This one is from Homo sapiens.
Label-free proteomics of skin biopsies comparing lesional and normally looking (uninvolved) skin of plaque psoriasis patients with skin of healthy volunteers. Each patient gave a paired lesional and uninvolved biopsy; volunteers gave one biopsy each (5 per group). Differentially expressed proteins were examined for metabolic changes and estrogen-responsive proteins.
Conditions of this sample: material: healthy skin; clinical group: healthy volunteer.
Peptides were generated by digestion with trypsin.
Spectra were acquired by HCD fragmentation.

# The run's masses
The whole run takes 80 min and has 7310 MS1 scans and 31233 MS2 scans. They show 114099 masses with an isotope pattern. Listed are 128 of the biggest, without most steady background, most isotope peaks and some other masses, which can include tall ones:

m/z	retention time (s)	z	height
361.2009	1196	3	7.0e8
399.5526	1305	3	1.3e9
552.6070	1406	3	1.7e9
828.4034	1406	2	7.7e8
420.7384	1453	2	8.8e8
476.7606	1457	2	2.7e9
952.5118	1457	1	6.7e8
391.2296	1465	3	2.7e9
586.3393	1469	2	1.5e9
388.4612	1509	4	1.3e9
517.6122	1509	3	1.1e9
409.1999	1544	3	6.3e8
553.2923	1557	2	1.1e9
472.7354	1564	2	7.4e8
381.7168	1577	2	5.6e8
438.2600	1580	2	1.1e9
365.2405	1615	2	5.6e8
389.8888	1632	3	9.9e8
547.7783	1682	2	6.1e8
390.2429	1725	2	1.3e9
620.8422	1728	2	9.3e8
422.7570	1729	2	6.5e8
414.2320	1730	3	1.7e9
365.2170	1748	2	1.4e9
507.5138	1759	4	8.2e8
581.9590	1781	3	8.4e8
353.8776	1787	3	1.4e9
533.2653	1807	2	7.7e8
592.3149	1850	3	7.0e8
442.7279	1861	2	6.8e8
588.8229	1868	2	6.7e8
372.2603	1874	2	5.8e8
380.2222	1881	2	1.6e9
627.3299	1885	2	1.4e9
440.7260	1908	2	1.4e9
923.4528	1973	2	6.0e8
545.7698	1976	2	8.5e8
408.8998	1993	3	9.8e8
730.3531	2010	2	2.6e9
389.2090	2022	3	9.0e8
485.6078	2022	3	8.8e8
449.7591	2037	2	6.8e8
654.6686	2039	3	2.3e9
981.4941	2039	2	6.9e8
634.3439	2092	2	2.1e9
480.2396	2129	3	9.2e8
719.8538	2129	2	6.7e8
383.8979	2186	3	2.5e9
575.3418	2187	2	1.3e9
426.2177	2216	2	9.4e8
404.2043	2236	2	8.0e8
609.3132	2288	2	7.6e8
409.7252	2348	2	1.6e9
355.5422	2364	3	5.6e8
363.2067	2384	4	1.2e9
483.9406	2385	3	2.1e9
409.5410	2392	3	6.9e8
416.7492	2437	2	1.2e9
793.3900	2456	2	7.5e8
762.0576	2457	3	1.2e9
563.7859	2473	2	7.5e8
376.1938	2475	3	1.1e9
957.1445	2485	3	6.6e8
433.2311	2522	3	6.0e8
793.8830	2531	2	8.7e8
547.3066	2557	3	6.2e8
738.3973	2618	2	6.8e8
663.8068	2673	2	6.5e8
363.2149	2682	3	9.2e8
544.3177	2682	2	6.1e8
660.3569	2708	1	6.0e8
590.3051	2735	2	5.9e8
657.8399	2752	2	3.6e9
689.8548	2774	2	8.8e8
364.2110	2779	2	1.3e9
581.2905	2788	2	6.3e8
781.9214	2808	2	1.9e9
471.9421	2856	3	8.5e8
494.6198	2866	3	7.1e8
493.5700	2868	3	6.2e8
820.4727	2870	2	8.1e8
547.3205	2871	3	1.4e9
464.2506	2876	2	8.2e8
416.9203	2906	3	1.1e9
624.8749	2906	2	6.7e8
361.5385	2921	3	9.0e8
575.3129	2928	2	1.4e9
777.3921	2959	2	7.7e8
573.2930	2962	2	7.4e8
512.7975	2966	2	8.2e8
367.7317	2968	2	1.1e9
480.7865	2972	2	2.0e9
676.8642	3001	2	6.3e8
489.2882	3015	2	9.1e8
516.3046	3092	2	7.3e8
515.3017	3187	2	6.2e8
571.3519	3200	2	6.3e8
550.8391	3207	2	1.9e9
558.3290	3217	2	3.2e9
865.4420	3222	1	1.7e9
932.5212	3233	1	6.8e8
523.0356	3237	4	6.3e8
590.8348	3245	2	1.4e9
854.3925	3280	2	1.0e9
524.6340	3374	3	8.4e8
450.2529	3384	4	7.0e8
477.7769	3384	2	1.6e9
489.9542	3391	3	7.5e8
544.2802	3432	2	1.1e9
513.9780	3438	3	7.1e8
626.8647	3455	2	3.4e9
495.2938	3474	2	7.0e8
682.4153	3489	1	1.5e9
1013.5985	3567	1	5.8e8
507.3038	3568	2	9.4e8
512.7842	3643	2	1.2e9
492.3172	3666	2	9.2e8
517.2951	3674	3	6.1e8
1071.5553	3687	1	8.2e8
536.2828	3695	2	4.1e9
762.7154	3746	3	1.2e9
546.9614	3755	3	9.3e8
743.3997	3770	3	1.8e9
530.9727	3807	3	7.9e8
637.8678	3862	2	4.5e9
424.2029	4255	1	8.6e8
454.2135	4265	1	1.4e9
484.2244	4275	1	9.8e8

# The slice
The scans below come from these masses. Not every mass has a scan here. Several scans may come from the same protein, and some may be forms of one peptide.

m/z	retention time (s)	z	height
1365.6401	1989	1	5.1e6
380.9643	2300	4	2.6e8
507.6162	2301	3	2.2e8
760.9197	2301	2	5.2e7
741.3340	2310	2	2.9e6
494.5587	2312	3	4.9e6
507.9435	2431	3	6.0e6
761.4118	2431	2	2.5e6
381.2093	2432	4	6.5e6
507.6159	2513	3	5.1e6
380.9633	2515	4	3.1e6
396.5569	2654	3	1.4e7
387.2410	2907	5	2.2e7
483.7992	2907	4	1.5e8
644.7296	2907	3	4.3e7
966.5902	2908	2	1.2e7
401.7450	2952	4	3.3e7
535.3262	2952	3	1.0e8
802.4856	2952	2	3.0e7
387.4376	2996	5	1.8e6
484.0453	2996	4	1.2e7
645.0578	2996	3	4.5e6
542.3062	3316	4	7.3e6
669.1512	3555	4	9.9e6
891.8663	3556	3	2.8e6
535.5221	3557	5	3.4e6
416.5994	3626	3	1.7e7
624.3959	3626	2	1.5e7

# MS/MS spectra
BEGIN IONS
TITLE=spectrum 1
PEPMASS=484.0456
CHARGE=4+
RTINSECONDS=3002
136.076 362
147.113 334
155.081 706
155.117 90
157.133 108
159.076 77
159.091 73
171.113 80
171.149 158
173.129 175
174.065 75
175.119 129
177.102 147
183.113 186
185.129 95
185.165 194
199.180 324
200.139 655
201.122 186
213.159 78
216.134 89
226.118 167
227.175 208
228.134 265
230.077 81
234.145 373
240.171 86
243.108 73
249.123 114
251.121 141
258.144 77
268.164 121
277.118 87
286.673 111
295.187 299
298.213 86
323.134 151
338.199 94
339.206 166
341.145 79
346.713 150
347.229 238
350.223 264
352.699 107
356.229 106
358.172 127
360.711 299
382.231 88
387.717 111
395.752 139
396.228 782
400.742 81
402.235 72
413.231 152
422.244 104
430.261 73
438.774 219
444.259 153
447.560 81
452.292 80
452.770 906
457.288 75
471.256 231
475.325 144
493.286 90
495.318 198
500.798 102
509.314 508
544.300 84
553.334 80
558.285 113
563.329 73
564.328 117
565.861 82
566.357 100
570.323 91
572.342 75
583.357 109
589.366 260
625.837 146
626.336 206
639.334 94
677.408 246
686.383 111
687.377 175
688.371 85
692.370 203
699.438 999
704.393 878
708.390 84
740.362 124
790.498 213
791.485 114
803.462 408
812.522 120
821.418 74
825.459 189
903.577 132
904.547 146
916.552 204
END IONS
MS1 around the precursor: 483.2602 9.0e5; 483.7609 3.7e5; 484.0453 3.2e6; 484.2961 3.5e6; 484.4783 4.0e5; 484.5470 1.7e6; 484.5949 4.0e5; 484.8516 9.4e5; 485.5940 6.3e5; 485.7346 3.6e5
Call: NLKNLHALILVN[+0.9840]NKISK, probability 0.98
Peak labels: {"y1": 147.113, "y2": 234.145, "y3": 347.229, "y4": 475.325, "y5": 589.366, "y5²⁺": 295.187, "y6": 704.393, "y6²⁺": 352.699, "y7": 803.462, "y7²⁺": 402.235, "y8": 916.552, "b2": 228.134, "b3": 356.229, "b5": 583.357, "b6²⁺": 360.711, "b7²⁺": 396.228, "b8²⁺": 452.770, "b9²⁺": 509.314, "b10²⁺": 565.861, "y2-H2O": 216.134, "y5-NH3": 572.342, "y5-NH3²⁺": 286.673, "y6-H2O": 686.383, "b3-NH3": 339.206, "b7-NH3²⁺": 387.717, "b8-NH3²⁺": 444.259, "b9-NH3²⁺": 500.798, "a2": 200.139, "int(AL-CO)": 157.133, "int(IS-CO)": 173.129, "int(IS-H2O)": 183.113, "int(AL)": 185.129, "int(LV-CO)": 185.165, "int(LI-CO)": 199.180, "int(IS)": 201.122, "int(LV)": 213.159, "int(LI)": 227.175, "int(N[+0.9840]N)": 230.077, "int(ALI)": 298.213, "int(N[+0.9840]NK)": 358.172, "int(N[+0.9840]NKI)": 471.256, "int(KNLH)": 493.286, "b10²⁺+i": 566.357}

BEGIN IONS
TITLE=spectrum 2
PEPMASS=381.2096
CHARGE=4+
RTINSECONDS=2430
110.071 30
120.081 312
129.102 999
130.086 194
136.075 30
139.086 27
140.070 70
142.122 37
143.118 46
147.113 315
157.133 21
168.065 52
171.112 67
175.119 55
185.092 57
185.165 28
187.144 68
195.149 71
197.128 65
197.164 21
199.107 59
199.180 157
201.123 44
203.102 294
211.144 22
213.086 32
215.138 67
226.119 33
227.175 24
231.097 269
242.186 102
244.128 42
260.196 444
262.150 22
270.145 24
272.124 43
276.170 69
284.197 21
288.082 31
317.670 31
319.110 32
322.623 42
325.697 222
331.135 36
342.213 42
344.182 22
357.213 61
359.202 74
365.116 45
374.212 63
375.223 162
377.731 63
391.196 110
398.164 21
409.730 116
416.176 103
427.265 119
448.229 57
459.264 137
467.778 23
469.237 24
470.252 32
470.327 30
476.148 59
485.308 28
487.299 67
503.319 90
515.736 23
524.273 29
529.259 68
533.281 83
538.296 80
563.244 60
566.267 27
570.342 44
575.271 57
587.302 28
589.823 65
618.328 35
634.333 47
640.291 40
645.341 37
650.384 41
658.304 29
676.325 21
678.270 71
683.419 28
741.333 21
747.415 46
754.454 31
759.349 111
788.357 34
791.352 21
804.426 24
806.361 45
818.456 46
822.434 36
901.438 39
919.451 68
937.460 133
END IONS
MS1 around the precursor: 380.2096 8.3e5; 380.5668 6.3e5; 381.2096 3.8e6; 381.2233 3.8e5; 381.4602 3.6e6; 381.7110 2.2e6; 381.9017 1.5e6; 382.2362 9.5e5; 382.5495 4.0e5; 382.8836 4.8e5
Call: ITEIKDGDFKN[+0.9840]LK, probability 0.99
Peak labels: {"y1": 147.113, "y2": 260.196, "y3": 375.223, "y4": 503.319, "y5": 650.384, "y5²⁺": 325.697, "y7": 822.434, "y8": 937.460, "y8²⁺": 469.237, "y9²⁺": 533.281, "y10²⁺": 589.823, "y12³⁺": 470.252, "b2": 215.138, "b3": 344.182, "y1-H2O": 129.102, "y1-NH3": 130.086, "y2-H2O": 242.186, "y3-H2O": 357.213, "y4-H2O": 485.308, "y7-H2O": 804.426, "y8-H2O": 919.451, "y9-H2O²⁺": 524.273, "y11-H2O²⁺": 645.341, "b2-H2O": 197.128, "a2": 187.144, "int(DGD)": 288.082, "int(DFK)": 391.196, "int(KDGD)": 416.176, "F immonium": 120.081}

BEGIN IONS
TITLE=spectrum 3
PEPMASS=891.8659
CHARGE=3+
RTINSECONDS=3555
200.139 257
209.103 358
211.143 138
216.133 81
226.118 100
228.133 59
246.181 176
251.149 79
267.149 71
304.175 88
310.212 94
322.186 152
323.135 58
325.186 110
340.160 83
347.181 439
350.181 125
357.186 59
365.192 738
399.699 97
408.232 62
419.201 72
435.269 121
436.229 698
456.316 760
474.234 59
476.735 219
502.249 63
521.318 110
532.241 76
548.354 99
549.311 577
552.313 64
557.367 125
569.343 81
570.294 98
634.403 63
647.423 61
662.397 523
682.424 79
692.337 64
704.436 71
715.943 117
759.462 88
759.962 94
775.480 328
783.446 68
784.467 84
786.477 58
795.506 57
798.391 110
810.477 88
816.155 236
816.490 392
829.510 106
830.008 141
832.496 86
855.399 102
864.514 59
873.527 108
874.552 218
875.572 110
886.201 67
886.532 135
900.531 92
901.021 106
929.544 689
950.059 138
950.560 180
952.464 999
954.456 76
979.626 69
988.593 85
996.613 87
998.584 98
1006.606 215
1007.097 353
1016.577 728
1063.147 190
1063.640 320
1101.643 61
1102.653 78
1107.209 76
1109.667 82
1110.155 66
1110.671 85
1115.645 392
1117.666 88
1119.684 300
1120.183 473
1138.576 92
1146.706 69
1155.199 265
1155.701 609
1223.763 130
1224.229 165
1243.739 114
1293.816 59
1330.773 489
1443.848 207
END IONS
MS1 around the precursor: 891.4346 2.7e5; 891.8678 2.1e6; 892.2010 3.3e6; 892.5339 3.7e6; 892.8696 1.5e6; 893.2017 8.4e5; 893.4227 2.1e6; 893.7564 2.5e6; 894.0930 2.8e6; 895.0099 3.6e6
Call: NLHALILVNNKISKVSPGAFTPLVK, probability 0.99
Peak labels: {"y2": 246.181, "y4": 456.316, "y5": 557.367, "y6": 704.436, "y8": 832.496, "y9": 929.544, "y10": 1016.577, "y11": 1115.645, "y12": 1243.739, "y13": 1330.773, "y14": 1443.848, "y15²⁺": 786.477, "y17²⁺": 900.531, "y19²⁺": 1006.606, "y20²⁺": 1063.147, "y21²⁺": 1119.684, "y22²⁺": 1155.199, "y23³⁺": 816.155, "b2": 228.133, "b3": 365.192, "b4": 436.229, "b5": 549.311, "b6": 662.397, "b7": 775.480, "b8": 874.552, "b9": 988.593, "b15²⁺": 829.510, "b18²⁺": 950.059, "y8-NH3²⁺": 408.232, "y21-H2O²⁺": 1110.671, "b3-H2O": 347.181, "b4-NH3": 419.201, "b16-NH3²⁺": 864.514, "a2": 200.139, "a5": 521.318, "a6": 634.403, "precursor-NH3³⁺": 886.201, "int(HA)": 209.103, "int(PL)": 211.143, "int(SK)": 216.133, "int(PGA)": 226.118, "int(LH)": 251.149, "int(PLV)": 310.212, "int(LHA)": 322.186, "int(NNK)": 357.186, "int(LHAL)": 435.269, "int(PGAFT)": 474.234, "y23³⁺+i": 816.490, "b15²⁺+i": 830.008, "precursor-NH3³⁺+i": 886.532, "b18²⁺+i": 950.560, "y20²⁺+i": 1063.640, "y21²⁺+i": 1120.183, "y22²⁺+i": 1155.701}

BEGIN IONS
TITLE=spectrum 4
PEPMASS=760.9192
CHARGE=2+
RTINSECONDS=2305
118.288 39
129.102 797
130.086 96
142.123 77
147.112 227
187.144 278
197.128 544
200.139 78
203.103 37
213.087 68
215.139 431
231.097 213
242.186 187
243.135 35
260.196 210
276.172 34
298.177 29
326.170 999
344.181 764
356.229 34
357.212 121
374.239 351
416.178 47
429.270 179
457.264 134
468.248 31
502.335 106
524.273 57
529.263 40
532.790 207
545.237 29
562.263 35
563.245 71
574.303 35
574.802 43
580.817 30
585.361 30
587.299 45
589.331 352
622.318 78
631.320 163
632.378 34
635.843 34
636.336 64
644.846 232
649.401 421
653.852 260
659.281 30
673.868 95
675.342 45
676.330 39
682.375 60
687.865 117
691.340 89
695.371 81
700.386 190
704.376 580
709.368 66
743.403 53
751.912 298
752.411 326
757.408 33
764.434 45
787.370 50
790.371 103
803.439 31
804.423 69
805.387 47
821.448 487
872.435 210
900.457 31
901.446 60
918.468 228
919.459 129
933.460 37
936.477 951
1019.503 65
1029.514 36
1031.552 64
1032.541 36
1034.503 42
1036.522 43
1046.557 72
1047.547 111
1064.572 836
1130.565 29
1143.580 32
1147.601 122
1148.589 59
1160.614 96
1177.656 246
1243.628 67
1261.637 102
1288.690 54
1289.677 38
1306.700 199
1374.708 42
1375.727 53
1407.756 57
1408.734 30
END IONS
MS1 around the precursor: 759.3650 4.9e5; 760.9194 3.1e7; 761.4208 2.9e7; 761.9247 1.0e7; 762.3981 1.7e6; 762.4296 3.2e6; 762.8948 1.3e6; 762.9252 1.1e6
Relative to scan 2, the neutral mass is about 0.99 Da lighter. The peaks in common include that scan's b2, b3, y1 and y2. Shifted by that mass: that scan's y3 to 374.239, y4 to 502.335, y5 to 649.401, y7 to 821.448, y8 to 936.477.
Call: ITEIKDGDFKNLK, probability 0.99
Peak labels: {"y1": 147.112, "y2": 260.196, "y3": 374.239, "y4": 502.335, "y5": 649.401, "y6": 764.434, "y7": 821.448, "y8": 936.477, "y9": 1064.572, "y9²⁺": 532.790, "y10": 1177.656, "y10²⁺": 589.331, "y11": 1306.700, "y11²⁺": 653.852, "y12": 1407.756, "y12²⁺": 704.376, "b2": 215.139, "b3": 344.181, "b4": 457.264, "b5": 585.361, "b6": 700.386, "b7": 757.408, "b8": 872.435, "b9": 1019.503, "b10": 1147.601, "b10²⁺": 574.303, "b11": 1261.637, "b11²⁺": 631.320, "b12²⁺": 687.865, "y1-H2O": 129.102, "y1-NH3": 130.086, "y2-H2O": 242.186, "y3-H2O": 356.229, "y3-NH3": 357.212, "y5-NH3": 632.378, "y7-H2O": 803.439, "y7-NH3": 804.423, "y8-H2O": 918.468, "y9-H2O": 1046.557, "y9-NH3": 1047.547, "y9-NH3²⁺": 524.273, "y10-NH3²⁺": 580.817, "y11-H2O": 1288.690, "y11-NH3": 1289.677, "y11-H2O²⁺": 644.846, "y12-H2O²⁺": 695.371, "b2-H2O": 197.128, "b3-H2O": 326.170, "b6-H2O": 682.375, "b10-NH3": 1130.565, "b11-H2O": 1243.628, "b11-H2O²⁺": 622.318, "a2": 187.144, "a4": 429.270, "precursor-H2O²⁺": 751.912, "precursor-NH3²⁺": 752.411, "int(TE-CO)": 203.103, "int(TE-H2O)": 213.087, "int(TE)": 231.097, "int(EI)": 243.135, "int(FK)": 276.172, "int(KDGD)": 416.178, "b10²⁺+i": 574.802}

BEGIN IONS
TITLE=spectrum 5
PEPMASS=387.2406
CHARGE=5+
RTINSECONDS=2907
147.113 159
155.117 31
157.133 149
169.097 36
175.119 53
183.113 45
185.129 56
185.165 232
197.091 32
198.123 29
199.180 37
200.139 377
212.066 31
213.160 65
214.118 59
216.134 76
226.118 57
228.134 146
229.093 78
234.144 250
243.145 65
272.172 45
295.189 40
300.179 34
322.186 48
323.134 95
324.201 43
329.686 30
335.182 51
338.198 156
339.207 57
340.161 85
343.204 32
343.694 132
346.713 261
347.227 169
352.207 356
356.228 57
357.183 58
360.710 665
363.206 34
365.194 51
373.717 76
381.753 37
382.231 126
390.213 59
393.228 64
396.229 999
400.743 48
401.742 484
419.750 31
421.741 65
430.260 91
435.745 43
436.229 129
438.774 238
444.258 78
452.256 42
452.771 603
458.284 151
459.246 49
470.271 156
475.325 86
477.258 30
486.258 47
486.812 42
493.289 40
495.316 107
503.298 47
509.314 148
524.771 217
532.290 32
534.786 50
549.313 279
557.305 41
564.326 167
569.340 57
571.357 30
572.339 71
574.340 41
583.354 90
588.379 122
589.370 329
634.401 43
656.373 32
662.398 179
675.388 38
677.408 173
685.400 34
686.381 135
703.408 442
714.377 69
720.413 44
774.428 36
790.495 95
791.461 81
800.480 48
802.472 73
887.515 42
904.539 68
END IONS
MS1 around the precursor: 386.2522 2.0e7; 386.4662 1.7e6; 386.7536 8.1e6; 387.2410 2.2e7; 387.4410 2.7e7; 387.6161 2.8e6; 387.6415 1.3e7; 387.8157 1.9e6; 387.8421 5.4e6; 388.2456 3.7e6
Compared with scan 1, the neutral mass is about 0.99 Da lighter. The peaks in common include scan 1's b8²⁺, b9²⁺, y1, y2, y3, y4, y5 and y5²⁺. Shifted by that mass, divided by the ion's charge: scan 1's y6 to 703.408, y6²⁺ to 352.207, y7 to 802.472, y7²⁺ to 401.742.
Call: NLKNLHALILVNNKISK, probability 0.99
Peak labels: {"y1": 147.113, "y2": 234.144, "y3": 347.227, "y4": 475.325, "y5": 589.370, "y5²⁺": 295.189, "y6": 703.408, "y6²⁺": 352.207, "y7": 802.472, "y7²⁺": 401.742, "y8²⁺": 458.284, "b2": 228.134, "b3": 356.228, "b4": 470.271, "b5": 583.354, "b6": 720.413, "b6²⁺": 360.710, "b7²⁺": 396.229, "b8": 904.539, "b8²⁺": 452.771, "b9²⁺": 509.314, "y2-H2O": 216.134, "y5-H2O": 571.357, "y5-NH3": 572.339, "y6-H2O": 685.400, "y6-NH3": 686.381, "y6-H2O²⁺": 343.204, "y6-NH3²⁺": 343.694, "y7-NH3²⁺": 393.228, "b4-H2O": 452.256, "b7-NH3": 774.428, "b8-NH3": 887.515, "b8-NH3²⁺": 444.258, "a2": 200.139, "int(AL-CO)": 157.133, "int(AL)": 185.129, "int(LV-CO)": 185.165, "int(LV)": 213.160, "int(VN)": 214.118, "int(NN)": 229.093, "int(KN)": 243.145, "int(LHA)": 322.186, "int(NLH)": 365.194, "int(NLHA)": 436.229, "int(KNLH)": 493.289}

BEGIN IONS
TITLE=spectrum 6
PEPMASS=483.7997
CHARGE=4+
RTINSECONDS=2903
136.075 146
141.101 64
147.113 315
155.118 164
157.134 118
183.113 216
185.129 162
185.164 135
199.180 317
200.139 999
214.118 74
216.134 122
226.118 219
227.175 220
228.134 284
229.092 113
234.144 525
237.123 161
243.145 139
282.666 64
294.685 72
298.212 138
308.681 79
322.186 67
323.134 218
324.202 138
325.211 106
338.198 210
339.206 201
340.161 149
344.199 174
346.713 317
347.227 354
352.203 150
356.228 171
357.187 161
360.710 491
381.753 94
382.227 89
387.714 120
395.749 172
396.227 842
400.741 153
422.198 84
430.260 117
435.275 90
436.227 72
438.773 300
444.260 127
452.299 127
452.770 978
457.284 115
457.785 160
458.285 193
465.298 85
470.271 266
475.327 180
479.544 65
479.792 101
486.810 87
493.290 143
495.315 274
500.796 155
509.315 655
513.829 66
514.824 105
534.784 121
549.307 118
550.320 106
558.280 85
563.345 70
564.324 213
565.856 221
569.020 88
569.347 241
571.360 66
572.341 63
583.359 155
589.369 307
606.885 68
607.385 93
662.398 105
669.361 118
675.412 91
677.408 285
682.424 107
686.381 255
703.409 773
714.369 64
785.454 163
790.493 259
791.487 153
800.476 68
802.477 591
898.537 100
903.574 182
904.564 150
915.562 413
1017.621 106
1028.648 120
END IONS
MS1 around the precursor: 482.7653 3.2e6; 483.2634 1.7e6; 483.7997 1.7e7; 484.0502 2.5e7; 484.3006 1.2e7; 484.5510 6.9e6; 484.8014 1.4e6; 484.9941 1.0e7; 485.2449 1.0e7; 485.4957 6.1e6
The same neutral mass as scan 5, at another charge and at about the same time. Recurring here: that scan's y2, y3, y4, y5, y6, y6²⁺, y7 and y8²⁺.
Call: NLKNLHALILVNNKISK, probability 0.99
Peak labels: {"y1": 147.113, "y2": 234.144, "y3": 347.227, "y4": 475.327, "y5": 589.369, "y6": 703.409, "y6²⁺": 352.203, "y7": 802.477, "y8": 915.562, "y8²⁺": 458.285, "y9": 1028.648, "y9²⁺": 514.824, "y10²⁺": 571.360, "y11²⁺": 606.885, "y12²⁺": 675.412, "y15³⁺": 569.020, "b2": 228.134, "b3": 356.228, "b4": 470.271, "b5": 583.359, "b6²⁺": 360.710, "b7²⁺": 396.227, "b8²⁺": 452.770, "b9": 1017.621, "b9²⁺": 509.315, "b10²⁺": 565.856, "y2-H2O": 216.134, "y5-NH3": 572.341, "y6-NH3": 686.381, "y7-NH3": 785.454, "y8-NH3": 898.537, "b3-NH3": 339.206, "b7-NH3²⁺": 387.714, "b8-NH3²⁺": 444.260, "b9-NH3²⁺": 500.796, "a2": 200.139, "precursor-NH3⁴⁺": 479.544, "int(AL-CO)": 157.134, "int(AL)": 185.129, "int(LI-CO)": 199.180, "int(VN)": 214.118, "int(LI)": 227.175, "int(NN)": 229.092, "int(KN)": 243.145, "int(ALI)": 298.212, "int(LHA)": 322.186, "int(NNK)": 357.187, "int(NLHA)": 436.227, "int(KNLH)": 493.290, "precursor-NH3⁴⁺+i": 479.792, "y11²⁺+i": 607.385}

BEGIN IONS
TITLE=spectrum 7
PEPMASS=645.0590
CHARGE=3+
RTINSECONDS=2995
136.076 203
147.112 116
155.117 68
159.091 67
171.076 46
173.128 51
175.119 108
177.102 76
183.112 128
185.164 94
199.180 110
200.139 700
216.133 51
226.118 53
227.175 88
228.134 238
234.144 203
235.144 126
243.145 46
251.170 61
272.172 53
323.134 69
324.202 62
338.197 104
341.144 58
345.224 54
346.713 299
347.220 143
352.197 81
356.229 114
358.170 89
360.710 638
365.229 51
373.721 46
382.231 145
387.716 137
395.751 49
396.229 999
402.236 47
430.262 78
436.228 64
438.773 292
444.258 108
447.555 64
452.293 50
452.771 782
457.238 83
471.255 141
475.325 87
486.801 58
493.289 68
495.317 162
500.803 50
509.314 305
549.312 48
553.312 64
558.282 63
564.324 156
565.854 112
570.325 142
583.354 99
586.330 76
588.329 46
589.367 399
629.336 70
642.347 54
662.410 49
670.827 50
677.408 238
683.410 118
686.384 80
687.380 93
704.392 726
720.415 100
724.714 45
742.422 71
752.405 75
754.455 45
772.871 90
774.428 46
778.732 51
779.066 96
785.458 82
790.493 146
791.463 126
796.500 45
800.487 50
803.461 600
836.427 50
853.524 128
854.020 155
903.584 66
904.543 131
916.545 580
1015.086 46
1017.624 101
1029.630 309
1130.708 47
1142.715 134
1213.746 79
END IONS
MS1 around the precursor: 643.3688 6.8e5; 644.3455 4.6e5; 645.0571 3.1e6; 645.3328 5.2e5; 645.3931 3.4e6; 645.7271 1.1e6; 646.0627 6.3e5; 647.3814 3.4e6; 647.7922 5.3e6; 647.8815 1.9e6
The same neutral mass as scan 1, in a different charge state and at about the same time. The peaks in common include that scan's y1, y2, y4, y5, y6, y7, y7²⁺ and y8.
Call: NLKNLHALILVN[+0.9840]NKISK, probability 0.90; or NLKNLHALILVNN[+0.9840]KISK, probability 0.10
Localization is not certain.
Peak labels (top candidate): {"y1": 147.112, "y2": 234.144, "y4": 475.325, "y5": 589.367, "y6": 704.392, "y7": 803.461, "y7²⁺": 402.236, "y8": 916.545, "y9": 1029.630, "y10": 1142.715, "y11": 1213.746, "y15²⁺": 853.524, "b2": 228.134, "b3": 356.229, "b5": 583.354, "b6": 720.415, "b6²⁺": 360.710, "b7²⁺": 396.229, "b8": 904.543, "b8²⁺": 452.771, "b9": 1017.624, "b9²⁺": 509.314, "b10": 1130.708, "b10²⁺": 565.854, "y2-H2O": 216.133, "y6-H2O": 686.384, "y7-H2O": 785.458, "b6-NH3²⁺": 352.197, "b7-NH3": 774.428, "b7-NH3²⁺": 387.716, "b8-NH3²⁺": 444.258, "b9-NH3²⁺": 500.803, "a2": 200.139, "int(LI-CO)": 199.180, "int(LI)": 227.175, "int(KN)": 243.145, "int(N[+0.9840]NK)": 358.170, "int(NLHA)": 436.228, "int(VN[+0.9840]NK)": 457.238, "int(N[+0.9840]NKI)": 471.255, "int(KNLH)": 493.289, "y15²⁺+i": 854.020}

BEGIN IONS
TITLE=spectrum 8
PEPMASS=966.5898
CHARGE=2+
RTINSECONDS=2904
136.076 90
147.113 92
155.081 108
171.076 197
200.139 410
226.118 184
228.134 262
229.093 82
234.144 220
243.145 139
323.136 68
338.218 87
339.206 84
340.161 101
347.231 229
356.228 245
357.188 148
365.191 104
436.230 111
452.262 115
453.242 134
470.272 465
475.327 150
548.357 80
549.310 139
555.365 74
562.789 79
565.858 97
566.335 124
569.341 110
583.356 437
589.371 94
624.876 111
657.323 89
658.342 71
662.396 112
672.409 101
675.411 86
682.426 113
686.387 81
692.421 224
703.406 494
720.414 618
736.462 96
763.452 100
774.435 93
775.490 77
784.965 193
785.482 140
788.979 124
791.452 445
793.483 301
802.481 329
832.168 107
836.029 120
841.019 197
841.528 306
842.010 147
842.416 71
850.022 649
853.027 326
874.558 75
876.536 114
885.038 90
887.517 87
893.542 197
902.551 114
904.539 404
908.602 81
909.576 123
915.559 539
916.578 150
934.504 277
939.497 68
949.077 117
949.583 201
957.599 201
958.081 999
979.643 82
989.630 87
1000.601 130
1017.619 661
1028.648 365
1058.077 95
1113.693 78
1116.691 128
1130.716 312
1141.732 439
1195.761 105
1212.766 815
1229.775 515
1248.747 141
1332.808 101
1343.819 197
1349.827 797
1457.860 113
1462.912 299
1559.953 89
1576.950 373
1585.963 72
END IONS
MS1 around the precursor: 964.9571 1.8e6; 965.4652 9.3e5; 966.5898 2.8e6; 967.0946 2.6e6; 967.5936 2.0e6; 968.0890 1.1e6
Same neutral mass as scan 5, in a different charge state and at about the same time. The peaks in common include scan 5's b8, y1, y2, y3, y4, y5, y6 and y7.
Call: NLKNLHALILVNNKISK, probability 0.99
Peak labels: {"y1": 147.113, "y2": 234.144, "y3": 347.231, "y4": 475.327, "y5": 589.371, "y6": 703.406, "y7": 802.481, "y8": 915.559, "y9": 1028.648, "y10": 1141.732, "y11": 1212.766, "y12": 1349.827, "y12²⁺": 675.411, "y13": 1462.912, "y14": 1576.950, "y14²⁺": 788.979, "y15²⁺": 853.027, "y16²⁺": 909.576, "b2": 228.134, "b3": 356.228, "b4": 470.272, "b5": 583.356, "b6": 720.414, "b7": 791.452, "b8": 904.539, "b9": 1017.619, "b10": 1130.716, "b10²⁺": 565.858, "b11": 1229.775, "b12": 1343.819, "b12²⁺": 672.409, "b13": 1457.860, "b14": 1585.963, "b14²⁺": 793.483, "b15²⁺": 850.022, "b16²⁺": 893.542, "y6-NH3": 686.387, "y12-NH3": 1332.808, "b3-H2O": 338.218, "b3-NH3": 339.206, "b4-H2O": 452.262, "b4-NH3": 453.242, "b5-NH3": 566.335, "b7-NH3": 774.435, "b8-NH3": 887.517, "b9-NH3": 1000.601, "b10-NH3": 1113.693, "b14-NH3²⁺": 784.965, "b15-H2O²⁺": 841.019, "b16-NH3²⁺": 885.038, "a2": 200.139, "a5": 555.365, "a6": 692.421, "a7": 763.452, "a8": 876.536, "a9": 989.630, "precursor-H2O²⁺": 957.599, "precursor-NH3²⁺": 958.081, "int(NN)": 229.093, "int(KN)": 243.145, "int(NNK)": 357.188, "int(NLH)": 365.191, "int(NLHA)": 436.230, "b15-H2O²⁺+i": 841.528}

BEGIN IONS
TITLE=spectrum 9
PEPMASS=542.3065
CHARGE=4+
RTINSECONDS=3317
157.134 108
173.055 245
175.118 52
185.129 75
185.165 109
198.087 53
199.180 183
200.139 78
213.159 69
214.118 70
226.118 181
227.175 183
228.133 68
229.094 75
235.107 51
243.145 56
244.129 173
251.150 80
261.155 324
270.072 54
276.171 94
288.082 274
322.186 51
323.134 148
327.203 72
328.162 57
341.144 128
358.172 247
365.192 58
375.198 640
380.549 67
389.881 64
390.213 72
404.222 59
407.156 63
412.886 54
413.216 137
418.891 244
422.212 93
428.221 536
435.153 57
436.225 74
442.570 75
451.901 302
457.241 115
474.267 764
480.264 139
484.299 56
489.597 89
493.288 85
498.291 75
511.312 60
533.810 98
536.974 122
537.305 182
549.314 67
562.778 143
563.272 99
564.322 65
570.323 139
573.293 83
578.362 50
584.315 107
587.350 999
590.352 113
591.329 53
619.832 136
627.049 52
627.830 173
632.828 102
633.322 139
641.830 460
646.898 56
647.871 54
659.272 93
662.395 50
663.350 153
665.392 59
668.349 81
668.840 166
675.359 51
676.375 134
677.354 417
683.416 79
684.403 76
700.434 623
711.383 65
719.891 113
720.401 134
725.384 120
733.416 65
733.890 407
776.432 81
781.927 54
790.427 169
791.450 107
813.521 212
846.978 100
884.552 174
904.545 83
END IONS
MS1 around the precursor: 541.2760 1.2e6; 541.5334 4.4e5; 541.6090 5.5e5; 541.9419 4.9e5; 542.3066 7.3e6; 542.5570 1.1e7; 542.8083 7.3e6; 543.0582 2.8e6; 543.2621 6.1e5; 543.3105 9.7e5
Call: DGDFKNLKNLHALILVNNK, probability 0.99
Peak labels: {"y2": 261.155, "y3": 375.198, "y4": 474.267, "y5": 587.350, "y6": 700.434, "y7": 813.521, "y8": 884.552, "y9²⁺": 511.312, "y16³⁺": 627.049, "y17³⁺": 665.392, "y18³⁺": 684.403, "b2": 173.055, "b3": 288.082, "b4": 435.153, "b11²⁺": 641.830, "b11³⁺": 428.221, "b12²⁺": 677.354, "b12³⁺": 451.901, "b13²⁺": 733.890, "b13³⁺": 489.597, "b14²⁺": 790.427, "b15²⁺": 846.978, "y2-H2O": 243.145, "y2-NH3": 244.129, "y3-NH3": 358.172, "y4-NH3": 457.241, "y5-NH3": 570.323, "y6-NH3": 683.416, "b3-H2O": 270.072, "b6-H2O": 659.272, "b11-H2O²⁺": 632.828, "b11-NH3²⁺": 633.322, "b12-H2O²⁺": 668.349, "b12-NH3²⁺": 668.840, "b13-NH3²⁺": 725.384, "b14-NH3²⁺": 781.927, "a4": 407.156, "int(AL-CO)": 157.134, "int(AL)": 185.129, "int(LV-CO)": 185.165, "int(LI-CO)": 199.180, "int(NL-CO)": 200.139, "int(LV)": 213.159, "int(VN)": 214.118, "int(LI)": 227.175, "int(NL)": 228.133, "int(NN)": 229.094, "int(LH)": 251.150, "int(FK)": 276.171, "int(LHA)": 322.186, "int(LVN)": 327.203, "int(VNN)": 328.162, "int(NLH)": 365.192, "int(FKN)": 390.213, "int(KNLH)": 493.288}

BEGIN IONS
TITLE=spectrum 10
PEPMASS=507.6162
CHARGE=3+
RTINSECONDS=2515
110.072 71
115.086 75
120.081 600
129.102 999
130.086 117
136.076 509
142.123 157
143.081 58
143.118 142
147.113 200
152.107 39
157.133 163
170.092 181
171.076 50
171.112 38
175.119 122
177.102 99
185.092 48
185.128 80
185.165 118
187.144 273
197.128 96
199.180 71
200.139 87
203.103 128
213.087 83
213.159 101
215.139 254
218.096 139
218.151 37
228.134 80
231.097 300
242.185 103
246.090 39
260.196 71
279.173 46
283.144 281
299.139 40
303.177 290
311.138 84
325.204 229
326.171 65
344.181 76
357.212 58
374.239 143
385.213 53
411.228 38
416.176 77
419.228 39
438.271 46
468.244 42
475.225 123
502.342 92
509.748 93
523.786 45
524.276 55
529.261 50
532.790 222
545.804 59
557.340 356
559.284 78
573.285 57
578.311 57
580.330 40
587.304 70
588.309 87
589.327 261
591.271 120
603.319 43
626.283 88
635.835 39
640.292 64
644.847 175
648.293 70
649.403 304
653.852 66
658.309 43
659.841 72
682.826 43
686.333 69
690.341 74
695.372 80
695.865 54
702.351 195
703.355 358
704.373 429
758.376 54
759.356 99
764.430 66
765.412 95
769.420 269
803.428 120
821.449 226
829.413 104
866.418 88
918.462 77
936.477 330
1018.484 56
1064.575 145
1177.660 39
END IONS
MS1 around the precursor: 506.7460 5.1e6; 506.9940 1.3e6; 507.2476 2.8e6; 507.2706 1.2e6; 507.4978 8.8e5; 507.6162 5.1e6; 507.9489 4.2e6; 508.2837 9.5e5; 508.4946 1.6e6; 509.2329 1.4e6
Same neutral mass as scan 4, at another charge, but 4 min later. Recurring here: scan 4's y7, y8, y9, y9²⁺, y10, y10²⁺, y11²⁺ and y12²⁺.
Call: ITEIKDGDFKNLK, probability 0.99
Peak labels: {"y1": 147.113, "y2": 260.196, "y3": 374.239, "y5": 649.403, "y5²⁺": 325.204, "y6": 764.430, "y7": 821.449, "y7²⁺": 411.228, "y8": 936.477, "y9": 1064.575, "y9²⁺": 532.790, "y10": 1177.660, "y10²⁺": 589.327, "y11²⁺": 653.852, "y12²⁺": 704.373, "b2": 215.139, "b3": 344.181, "y1-H2O": 129.102, "y1-NH3": 130.086, "y2-H2O": 242.185, "y3-NH3": 357.212, "y8-H2O": 918.462, "y9-H2O²⁺": 523.786, "y9-NH3²⁺": 524.276, "y10-H2O²⁺": 580.330, "y11-H2O²⁺": 644.847, "y12-H2O²⁺": 695.372, "y12-NH3²⁺": 695.865, "b2-H2O": 197.128, "b3-H2O": 326.171, "a2": 187.144, "int(KDGD)": 416.176, "F immonium": 120.081}

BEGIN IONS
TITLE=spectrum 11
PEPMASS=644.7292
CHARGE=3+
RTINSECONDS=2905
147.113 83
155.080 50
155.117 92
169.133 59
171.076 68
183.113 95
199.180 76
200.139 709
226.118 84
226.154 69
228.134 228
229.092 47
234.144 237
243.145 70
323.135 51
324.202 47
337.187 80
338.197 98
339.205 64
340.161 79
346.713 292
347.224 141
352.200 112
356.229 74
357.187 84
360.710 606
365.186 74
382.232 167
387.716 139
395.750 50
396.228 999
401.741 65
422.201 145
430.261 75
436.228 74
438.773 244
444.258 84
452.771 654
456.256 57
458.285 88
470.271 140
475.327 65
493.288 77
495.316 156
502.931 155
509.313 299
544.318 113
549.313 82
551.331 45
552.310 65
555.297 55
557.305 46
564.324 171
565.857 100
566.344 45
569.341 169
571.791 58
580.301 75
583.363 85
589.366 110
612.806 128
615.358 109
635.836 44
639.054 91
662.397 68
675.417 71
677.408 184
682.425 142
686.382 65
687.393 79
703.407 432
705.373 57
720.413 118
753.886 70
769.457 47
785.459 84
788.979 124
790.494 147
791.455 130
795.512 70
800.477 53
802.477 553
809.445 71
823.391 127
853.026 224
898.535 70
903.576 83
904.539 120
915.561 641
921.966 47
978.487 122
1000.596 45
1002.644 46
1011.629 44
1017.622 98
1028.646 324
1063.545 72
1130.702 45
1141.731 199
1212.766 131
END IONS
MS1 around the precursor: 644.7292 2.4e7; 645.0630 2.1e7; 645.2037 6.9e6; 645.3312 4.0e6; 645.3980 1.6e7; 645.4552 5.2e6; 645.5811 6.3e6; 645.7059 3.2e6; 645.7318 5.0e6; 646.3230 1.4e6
The same neutral mass as scan 8, in a different charge state and at about the same time. Recurring here: that scan's y7, y8, y9, y10, y11, y12²⁺, y14²⁺ and y15²⁺.
Call: NLKNLHALILVNNKISK, probability 0.99
Peak labels: {"y1": 147.113, "y2": 234.144, "y4": 475.327, "y5": 589.366, "y6": 703.407, "y7": 802.477, "y7²⁺": 401.741, "y8": 915.561, "y8²⁺": 458.285, "y9": 1028.646, "y10": 1141.731, "y11": 1212.766, "y12²⁺": 675.417, "y14²⁺": 788.979, "y15²⁺": 853.026, "b2": 228.134, "b3": 356.229, "b4": 470.271, "b6": 720.413, "b6²⁺": 360.710, "b7": 791.455, "b7²⁺": 396.228, "b8": 904.539, "b8²⁺": 452.771, "b9": 1017.622, "b9²⁺": 509.313, "b10": 1130.702, "b10²⁺": 565.857, "y6-NH3": 686.382, "y8-NH3": 898.535, "b3-NH3": 339.205, "b6-NH3²⁺": 352.200, "b7-NH3²⁺": 387.716, "b8-NH3²⁺": 444.258, "b9-NH3": 1000.596, "a2": 200.139, "precursor-NH3³⁺": 639.054, "int(NN)": 229.092, "int(KN)": 243.145, "int(NNK)": 357.187, "int(NLHA)": 436.228, "int(VNNK)": 456.256, "int(KNLH)": 493.288}

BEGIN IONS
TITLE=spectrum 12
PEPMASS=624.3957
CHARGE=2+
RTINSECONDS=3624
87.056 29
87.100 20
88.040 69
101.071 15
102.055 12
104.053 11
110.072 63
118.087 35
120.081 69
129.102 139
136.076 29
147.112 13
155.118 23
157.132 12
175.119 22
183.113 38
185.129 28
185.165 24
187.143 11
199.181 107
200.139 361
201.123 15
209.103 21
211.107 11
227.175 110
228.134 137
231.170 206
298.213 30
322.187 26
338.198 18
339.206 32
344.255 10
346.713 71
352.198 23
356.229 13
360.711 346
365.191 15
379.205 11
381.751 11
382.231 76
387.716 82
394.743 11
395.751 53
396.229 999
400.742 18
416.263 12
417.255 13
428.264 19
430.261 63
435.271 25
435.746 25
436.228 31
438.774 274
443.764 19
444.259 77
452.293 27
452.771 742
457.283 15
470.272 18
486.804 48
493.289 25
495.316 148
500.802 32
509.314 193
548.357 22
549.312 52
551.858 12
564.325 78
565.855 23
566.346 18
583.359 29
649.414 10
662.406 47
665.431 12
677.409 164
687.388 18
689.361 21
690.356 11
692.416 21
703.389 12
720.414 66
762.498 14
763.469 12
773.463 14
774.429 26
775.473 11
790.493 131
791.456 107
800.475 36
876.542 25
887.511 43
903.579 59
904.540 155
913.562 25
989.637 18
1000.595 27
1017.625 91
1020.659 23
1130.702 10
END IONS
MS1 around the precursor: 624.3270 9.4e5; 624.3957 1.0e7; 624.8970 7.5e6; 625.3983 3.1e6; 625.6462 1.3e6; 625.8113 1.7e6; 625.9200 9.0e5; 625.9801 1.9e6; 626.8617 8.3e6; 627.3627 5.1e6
Compared with scan 8, the neutral mass is about 684.39 Da lighter. Recurring here: that scan's b4, b5, b6, b7, b8, b9, b10 and b10²⁺. Shifted by that mass: scan 8's y8 to 231.170 (y2 here), y9 to 344.255 (y3 here), y12 to 665.431 (y6 here).
Call: NLKNLHALILV, probability 0.99
Peak labels: {"y1": 118.087, "y2": 231.170, "y3": 344.255, "y6": 665.431, "y9": 1020.659, "b2": 228.134, "b3": 356.229, "b4": 470.272, "b5": 583.359, "b6": 720.414, "b6²⁺": 360.711, "b7": 791.456, "b7²⁺": 396.229, "b8": 904.540, "b8²⁺": 452.771, "b9": 1017.625, "b9²⁺": 509.314, "b10": 1130.702, "b10²⁺": 565.855, "b2-NH3": 211.107, "b3-NH3": 339.206, "b6-NH3": 703.389, "b6-NH3²⁺": 352.198, "b7-NH3": 774.429, "b7-NH3²⁺": 387.716, "b8-NH3": 887.511, "b8-H2O²⁺": 443.764, "b8-NH3²⁺": 444.259, "b9-NH3": 1000.595, "b9-NH3²⁺": 500.802, "a1": 87.056, "a2": 200.139, "a6": 692.416, "a8": 876.542, "int(AL-CO)": 157.132, "int(AL)": 185.129, "int(LI-CO)": 199.181, "int(HA)": 209.103, "int(LI)": 227.175, "int(ALI)": 298.213, "int(LHA)": 322.187, "int(NLH)": 365.191, "int(LHAL)": 435.271, "int(NLHA)": 436.228, "int(KNLH)": 493.289, "H immonium": 110.072}

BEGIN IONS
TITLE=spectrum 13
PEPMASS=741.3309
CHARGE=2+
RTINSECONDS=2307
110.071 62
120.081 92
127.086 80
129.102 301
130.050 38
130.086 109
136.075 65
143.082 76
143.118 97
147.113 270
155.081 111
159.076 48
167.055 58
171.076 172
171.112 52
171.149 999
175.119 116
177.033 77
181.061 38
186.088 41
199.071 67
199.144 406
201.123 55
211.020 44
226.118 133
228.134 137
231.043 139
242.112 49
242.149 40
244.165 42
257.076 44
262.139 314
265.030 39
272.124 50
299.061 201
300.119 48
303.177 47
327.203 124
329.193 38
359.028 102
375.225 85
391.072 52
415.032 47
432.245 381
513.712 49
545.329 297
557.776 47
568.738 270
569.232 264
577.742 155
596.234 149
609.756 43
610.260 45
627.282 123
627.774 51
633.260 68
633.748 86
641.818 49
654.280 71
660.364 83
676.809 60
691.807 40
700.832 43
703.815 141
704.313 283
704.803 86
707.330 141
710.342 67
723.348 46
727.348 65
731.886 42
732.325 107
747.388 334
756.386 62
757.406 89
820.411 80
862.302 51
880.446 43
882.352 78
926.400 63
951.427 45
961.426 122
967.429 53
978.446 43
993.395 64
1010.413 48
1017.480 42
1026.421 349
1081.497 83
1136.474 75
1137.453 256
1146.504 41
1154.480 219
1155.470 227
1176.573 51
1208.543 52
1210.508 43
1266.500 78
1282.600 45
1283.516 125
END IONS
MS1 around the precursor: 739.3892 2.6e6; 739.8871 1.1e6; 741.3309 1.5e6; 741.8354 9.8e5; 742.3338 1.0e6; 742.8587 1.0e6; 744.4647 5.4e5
Call: VVQC[+305.0682]SDLGLDK, probability 0.90
Peak labels: {"y1": 147.113, "y2": 262.139, "y3": 375.225, "y4": 432.245, "y5": 545.329, "y6": 660.364, "y7": 747.388, "y8": 1155.470, "y9": 1283.516, "y10²⁺": 691.807, "b2": 199.144, "b3": 327.203, "y1-H2O": 129.102, "y1-NH3": 130.086, "y8-H2O": 1137.453, "y8-H2O²⁺": 569.232, "y9-NH3": 1266.500, "y9-H2O²⁺": 633.260, "y9-NH3²⁺": 633.748, "a2": 171.149, "precursor-H2O²⁺": 732.325, "int(LG-CO)": 143.118, "int(LG)": 171.112, "int(VQ)": 228.134}

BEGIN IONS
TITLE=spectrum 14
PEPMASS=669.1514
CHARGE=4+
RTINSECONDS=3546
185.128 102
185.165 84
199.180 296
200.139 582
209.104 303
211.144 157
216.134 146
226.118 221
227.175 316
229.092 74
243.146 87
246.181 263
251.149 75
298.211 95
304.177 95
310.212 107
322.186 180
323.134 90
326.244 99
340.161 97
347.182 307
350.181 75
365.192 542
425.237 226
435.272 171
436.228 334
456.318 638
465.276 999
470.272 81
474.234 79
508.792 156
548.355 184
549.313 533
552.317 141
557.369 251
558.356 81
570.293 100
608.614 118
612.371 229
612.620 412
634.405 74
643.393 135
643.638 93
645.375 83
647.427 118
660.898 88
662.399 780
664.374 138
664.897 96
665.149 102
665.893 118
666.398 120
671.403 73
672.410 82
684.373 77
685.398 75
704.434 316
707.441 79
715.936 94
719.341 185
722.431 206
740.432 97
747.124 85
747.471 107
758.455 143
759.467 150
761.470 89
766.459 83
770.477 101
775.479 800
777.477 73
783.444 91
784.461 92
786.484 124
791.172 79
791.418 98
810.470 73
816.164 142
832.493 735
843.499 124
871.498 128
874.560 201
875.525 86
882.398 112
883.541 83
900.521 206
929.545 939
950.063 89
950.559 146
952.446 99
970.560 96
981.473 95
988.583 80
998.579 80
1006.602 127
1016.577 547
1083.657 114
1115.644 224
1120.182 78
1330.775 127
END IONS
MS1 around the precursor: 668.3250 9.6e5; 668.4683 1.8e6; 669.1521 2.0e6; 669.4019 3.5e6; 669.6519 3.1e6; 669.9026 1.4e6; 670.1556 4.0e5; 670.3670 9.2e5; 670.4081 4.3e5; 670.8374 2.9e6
Same neutral mass as scan 3, at another charge and at about the same time. Shared peaks include scan 3's y9, y10, y11, y13, y15²⁺, y17²⁺, y19²⁺ and y23³⁺.
Call: NLHALILVNNKISKVSPGAFTPLVK, probability 0.99
Peak labels: {"y2": 246.181, "y4": 456.318, "y5": 557.369, "y6": 704.434, "y8": 832.493, "y9": 929.545, "y9²⁺": 465.276, "y10": 1016.577, "y10²⁺": 508.792, "y11": 1115.644, "y13": 1330.775, "y13²⁺": 665.893, "y14²⁺": 722.431, "y15²⁺": 786.484, "y16²⁺": 843.499, "y17²⁺": 900.521, "y19²⁺": 1006.602, "y19³⁺": 671.403, "y22³⁺": 770.477, "y23³⁺": 816.164, "y23⁴⁺": 612.371, "b3": 365.192, "b4": 436.228, "b5": 549.313, "b6": 662.399, "b7": 775.479, "b8": 874.560, "b9": 988.583, "b12²⁺": 672.410, "b13²⁺": 715.936, "b18²⁺": 950.063, "y10-H2O": 998.579, "y15-H2O²⁺": 777.477, "b3-H2O": 347.182, "b6-NH3": 645.375, "b7-NH3": 758.455, "a2": 200.139, "a6": 634.405, "precursor-NH3⁴⁺": 664.897, "int(AL)": 185.128, "int(LI-CO)": 199.180, "int(HA)": 209.104, "int(PL)": 211.144, "int(SK)": 216.134, "int(PGA)": 226.118, "int(LI)": 227.175, "int(NN)": 229.092, "int(NK)": 243.146, "int(LH)": 251.149, "int(ALI)": 298.211, "int(PLV)": 310.212, "int(LHA)": 322.186, "int(ILV)": 326.244, "int(LHAL)": 435.272, "int(NNKI)": 470.272, "int(PGAFT)": 474.234, "y23⁴⁺+i": 612.620, "precursor-NH3⁴⁺+i": 665.149, "y13²⁺+i": 666.398, "b18²⁺+i": 950.559}

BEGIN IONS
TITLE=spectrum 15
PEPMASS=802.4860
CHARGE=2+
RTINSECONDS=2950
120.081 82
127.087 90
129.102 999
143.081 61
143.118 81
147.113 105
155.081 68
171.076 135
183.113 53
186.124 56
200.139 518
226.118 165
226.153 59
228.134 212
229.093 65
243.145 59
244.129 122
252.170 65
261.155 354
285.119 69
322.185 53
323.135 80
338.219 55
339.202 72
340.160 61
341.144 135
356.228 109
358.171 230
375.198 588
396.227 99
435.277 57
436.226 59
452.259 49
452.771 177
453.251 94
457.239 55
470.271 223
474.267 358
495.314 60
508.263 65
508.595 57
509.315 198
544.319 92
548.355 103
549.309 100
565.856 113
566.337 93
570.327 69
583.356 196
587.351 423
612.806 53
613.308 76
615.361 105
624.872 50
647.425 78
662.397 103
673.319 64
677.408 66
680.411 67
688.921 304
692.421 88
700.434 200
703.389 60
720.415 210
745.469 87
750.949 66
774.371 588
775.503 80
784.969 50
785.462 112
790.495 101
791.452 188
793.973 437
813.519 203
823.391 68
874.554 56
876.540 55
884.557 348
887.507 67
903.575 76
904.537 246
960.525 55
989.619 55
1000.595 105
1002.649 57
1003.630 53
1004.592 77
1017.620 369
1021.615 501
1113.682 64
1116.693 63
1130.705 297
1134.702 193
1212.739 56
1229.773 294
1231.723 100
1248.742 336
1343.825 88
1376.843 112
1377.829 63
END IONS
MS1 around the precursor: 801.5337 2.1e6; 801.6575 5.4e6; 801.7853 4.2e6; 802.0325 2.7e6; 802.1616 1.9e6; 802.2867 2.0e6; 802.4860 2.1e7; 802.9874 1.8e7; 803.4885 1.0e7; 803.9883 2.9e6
Compared with scan 8, the neutral mass is about 328.21 Da lighter. The peaks in common include that scan's b7, b8, b9, b10, b10²⁺, b11, b12 and y1. Moved by the same mass: scan 8's y6 to 375.198 (y3 here), y7 to 474.267 (y4 here), y8 to 587.351 (y5 here), y9 to 700.434 (y6 here), y10 to 813.519 (y7 here).
Call: NLKNLHALILVNNK, probability 0.99
Peak labels: {"y1": 147.113, "y2": 261.155, "y3": 375.198, "y4": 474.267, "y5": 587.351, "y6": 700.434, "y7": 813.519, "y8": 884.557, "y9": 1021.615, "y10": 1134.702, "y11": 1248.742, "y11²⁺": 624.872, "y12": 1376.843, "y12²⁺": 688.921, "y13²⁺": 745.469, "b2": 228.134, "b3": 356.228, "b4": 470.271, "b5": 583.356, "b6": 720.415, "b7": 791.452, "b7²⁺": 396.227, "b8": 904.537, "b8²⁺": 452.771, "b9": 1017.620, "b9²⁺": 509.315, "b10": 1130.705, "b10²⁺": 565.856, "b11": 1229.773, "b12": 1343.825, "y1-H2O": 129.102, "y2-H2O": 243.145, "y2-NH3": 244.129, "y3-NH3": 358.171, "y4-NH3": 457.239, "y5-NH3": 570.327, "y9-NH3": 1004.592, "y11-NH3": 1231.723, "y12-NH3²⁺": 680.411, "b3-H2O": 338.219, "b3-NH3": 339.202, "b4-H2O": 452.259, "b6-NH3": 703.389, "b8-NH3": 887.507, "b9-NH3": 1000.595, "b10-NH3": 1113.682, "b11-NH3": 1212.739, "a2": 200.139, "a6": 692.421, "a8": 876.540, "a9": 989.619, "precursor-NH3²⁺": 793.973, "int(NN)": 229.093, "int(LHA)": 322.185}

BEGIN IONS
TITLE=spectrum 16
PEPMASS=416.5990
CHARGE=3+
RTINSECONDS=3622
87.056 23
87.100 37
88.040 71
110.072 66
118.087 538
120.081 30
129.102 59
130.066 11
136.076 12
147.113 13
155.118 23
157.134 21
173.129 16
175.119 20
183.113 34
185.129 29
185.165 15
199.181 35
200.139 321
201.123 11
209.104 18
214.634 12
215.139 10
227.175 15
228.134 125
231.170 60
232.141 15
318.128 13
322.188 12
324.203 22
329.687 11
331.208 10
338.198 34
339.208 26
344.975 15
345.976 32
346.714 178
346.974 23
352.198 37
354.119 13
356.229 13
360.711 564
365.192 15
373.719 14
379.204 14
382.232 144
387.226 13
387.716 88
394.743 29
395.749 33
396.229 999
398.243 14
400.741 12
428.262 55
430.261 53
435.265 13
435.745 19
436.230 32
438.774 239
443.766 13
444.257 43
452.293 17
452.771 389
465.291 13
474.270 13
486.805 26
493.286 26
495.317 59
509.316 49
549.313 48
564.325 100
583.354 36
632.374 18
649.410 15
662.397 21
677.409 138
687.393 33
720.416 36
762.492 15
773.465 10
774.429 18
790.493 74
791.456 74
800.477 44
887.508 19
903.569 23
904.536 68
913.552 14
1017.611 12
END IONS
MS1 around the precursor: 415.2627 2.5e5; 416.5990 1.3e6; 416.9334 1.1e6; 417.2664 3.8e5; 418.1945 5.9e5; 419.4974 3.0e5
Same neutral mass as scan 12, at another charge and at about the same time. Shared peaks include scan 12's b7, b7²⁺, b8, b8²⁺, b9, b9²⁺, y1 and y2.
Call: NLKNLHALILV, probability 0.99
Peak labels: {"y1": 118.087, "y2": 231.170, "b2": 228.134, "b3": 356.229, "b5": 583.354, "b6": 720.416, "b6²⁺": 360.711, "b7": 791.456, "b7²⁺": 396.229, "b8": 904.536, "b8²⁺": 452.771, "b9": 1017.611, "b9²⁺": 509.316, "b6-NH3²⁺": 352.198, "b7-NH3": 774.429, "b7-H2O²⁺": 387.226, "b7-NH3²⁺": 387.716, "b8-NH3": 887.508, "b8-H2O²⁺": 443.766, "b8-NH3²⁺": 444.257, "a1": 87.056, "a2": 200.139, "int(AL-CO)": 157.134, "int(AL)": 185.129, "int(LI-CO)": 199.181, "int(HA)": 209.104, "int(LI)": 227.175, "int(LHA)": 322.188, "int(NLH)": 365.192, "int(NLHA)": 436.230, "int(KNLH)": 493.286, "H immonium": 110.072}

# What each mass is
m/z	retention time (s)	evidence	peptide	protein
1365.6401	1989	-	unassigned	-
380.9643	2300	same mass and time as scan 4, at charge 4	ITEIKDGDFKNLK	DCN
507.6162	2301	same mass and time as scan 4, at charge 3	ITEIKDGDFKNLK	DCN
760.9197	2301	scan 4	ITEIKDGDFKNLK	DCN
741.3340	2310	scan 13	VVQC[+305.0682]SDLGLDK	DCN
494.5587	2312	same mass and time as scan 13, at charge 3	VVQC[+305.0682]SDLGLDK	DCN
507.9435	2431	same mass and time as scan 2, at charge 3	ITEIKDGDFKN[+0.9840]LK	DCN
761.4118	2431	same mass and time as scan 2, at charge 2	ITEIKDGDFKN[+0.9840]LK	DCN
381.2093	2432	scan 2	ITEIKDGDFKN[+0.9840]LK	DCN
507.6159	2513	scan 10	ITEIKDGDFKNLK	DCN
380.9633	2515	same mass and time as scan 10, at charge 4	ITEIKDGDFKNLK	DCN
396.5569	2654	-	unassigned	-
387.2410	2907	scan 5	NLKNLHALILVNNKISK	DCN
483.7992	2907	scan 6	NLKNLHALILVNNKISK	DCN
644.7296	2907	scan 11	NLKNLHALILVNNKISK	DCN
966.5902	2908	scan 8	NLKNLHALILVNNKISK	DCN
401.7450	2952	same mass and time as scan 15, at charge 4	NLKNLHALILVNNK	DCN
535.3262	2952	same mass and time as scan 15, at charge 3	NLKNLHALILVNNK	DCN
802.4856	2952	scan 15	NLKNLHALILVNNK	DCN
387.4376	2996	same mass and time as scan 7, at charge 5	NLKNLHALILVN[+0.9840]NKISK (site uncertain)	DCN
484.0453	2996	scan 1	NLKNLHALILVN[+0.9840]NKISK	DCN
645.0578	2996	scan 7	NLKNLHALILVN[+0.9840]NKISK (site uncertain)	DCN
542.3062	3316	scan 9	DGDFKNLKNLHALILVNNK	DCN
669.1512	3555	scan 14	NLHALILVNNKISKVSPGAFTPLVK	DCN
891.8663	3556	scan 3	NLHALILVNNKISKVSPGAFTPLVK	DCN
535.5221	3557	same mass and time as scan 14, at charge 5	NLHALILVNNKISKVSPGAFTPLVK	DCN
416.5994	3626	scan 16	NLKNLHALILV	DCN
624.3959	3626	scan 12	NLKNLHALILV	DCN

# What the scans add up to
- Scans 1, 2, 3, 4, 5, 6, 7, 8, 9, 10, 11, 12, 13, 14, 15 and 16: 7 peptides of Decorin (DCN, P07585). These scans cover residues 64-74 and 93-130 of its 359 residues.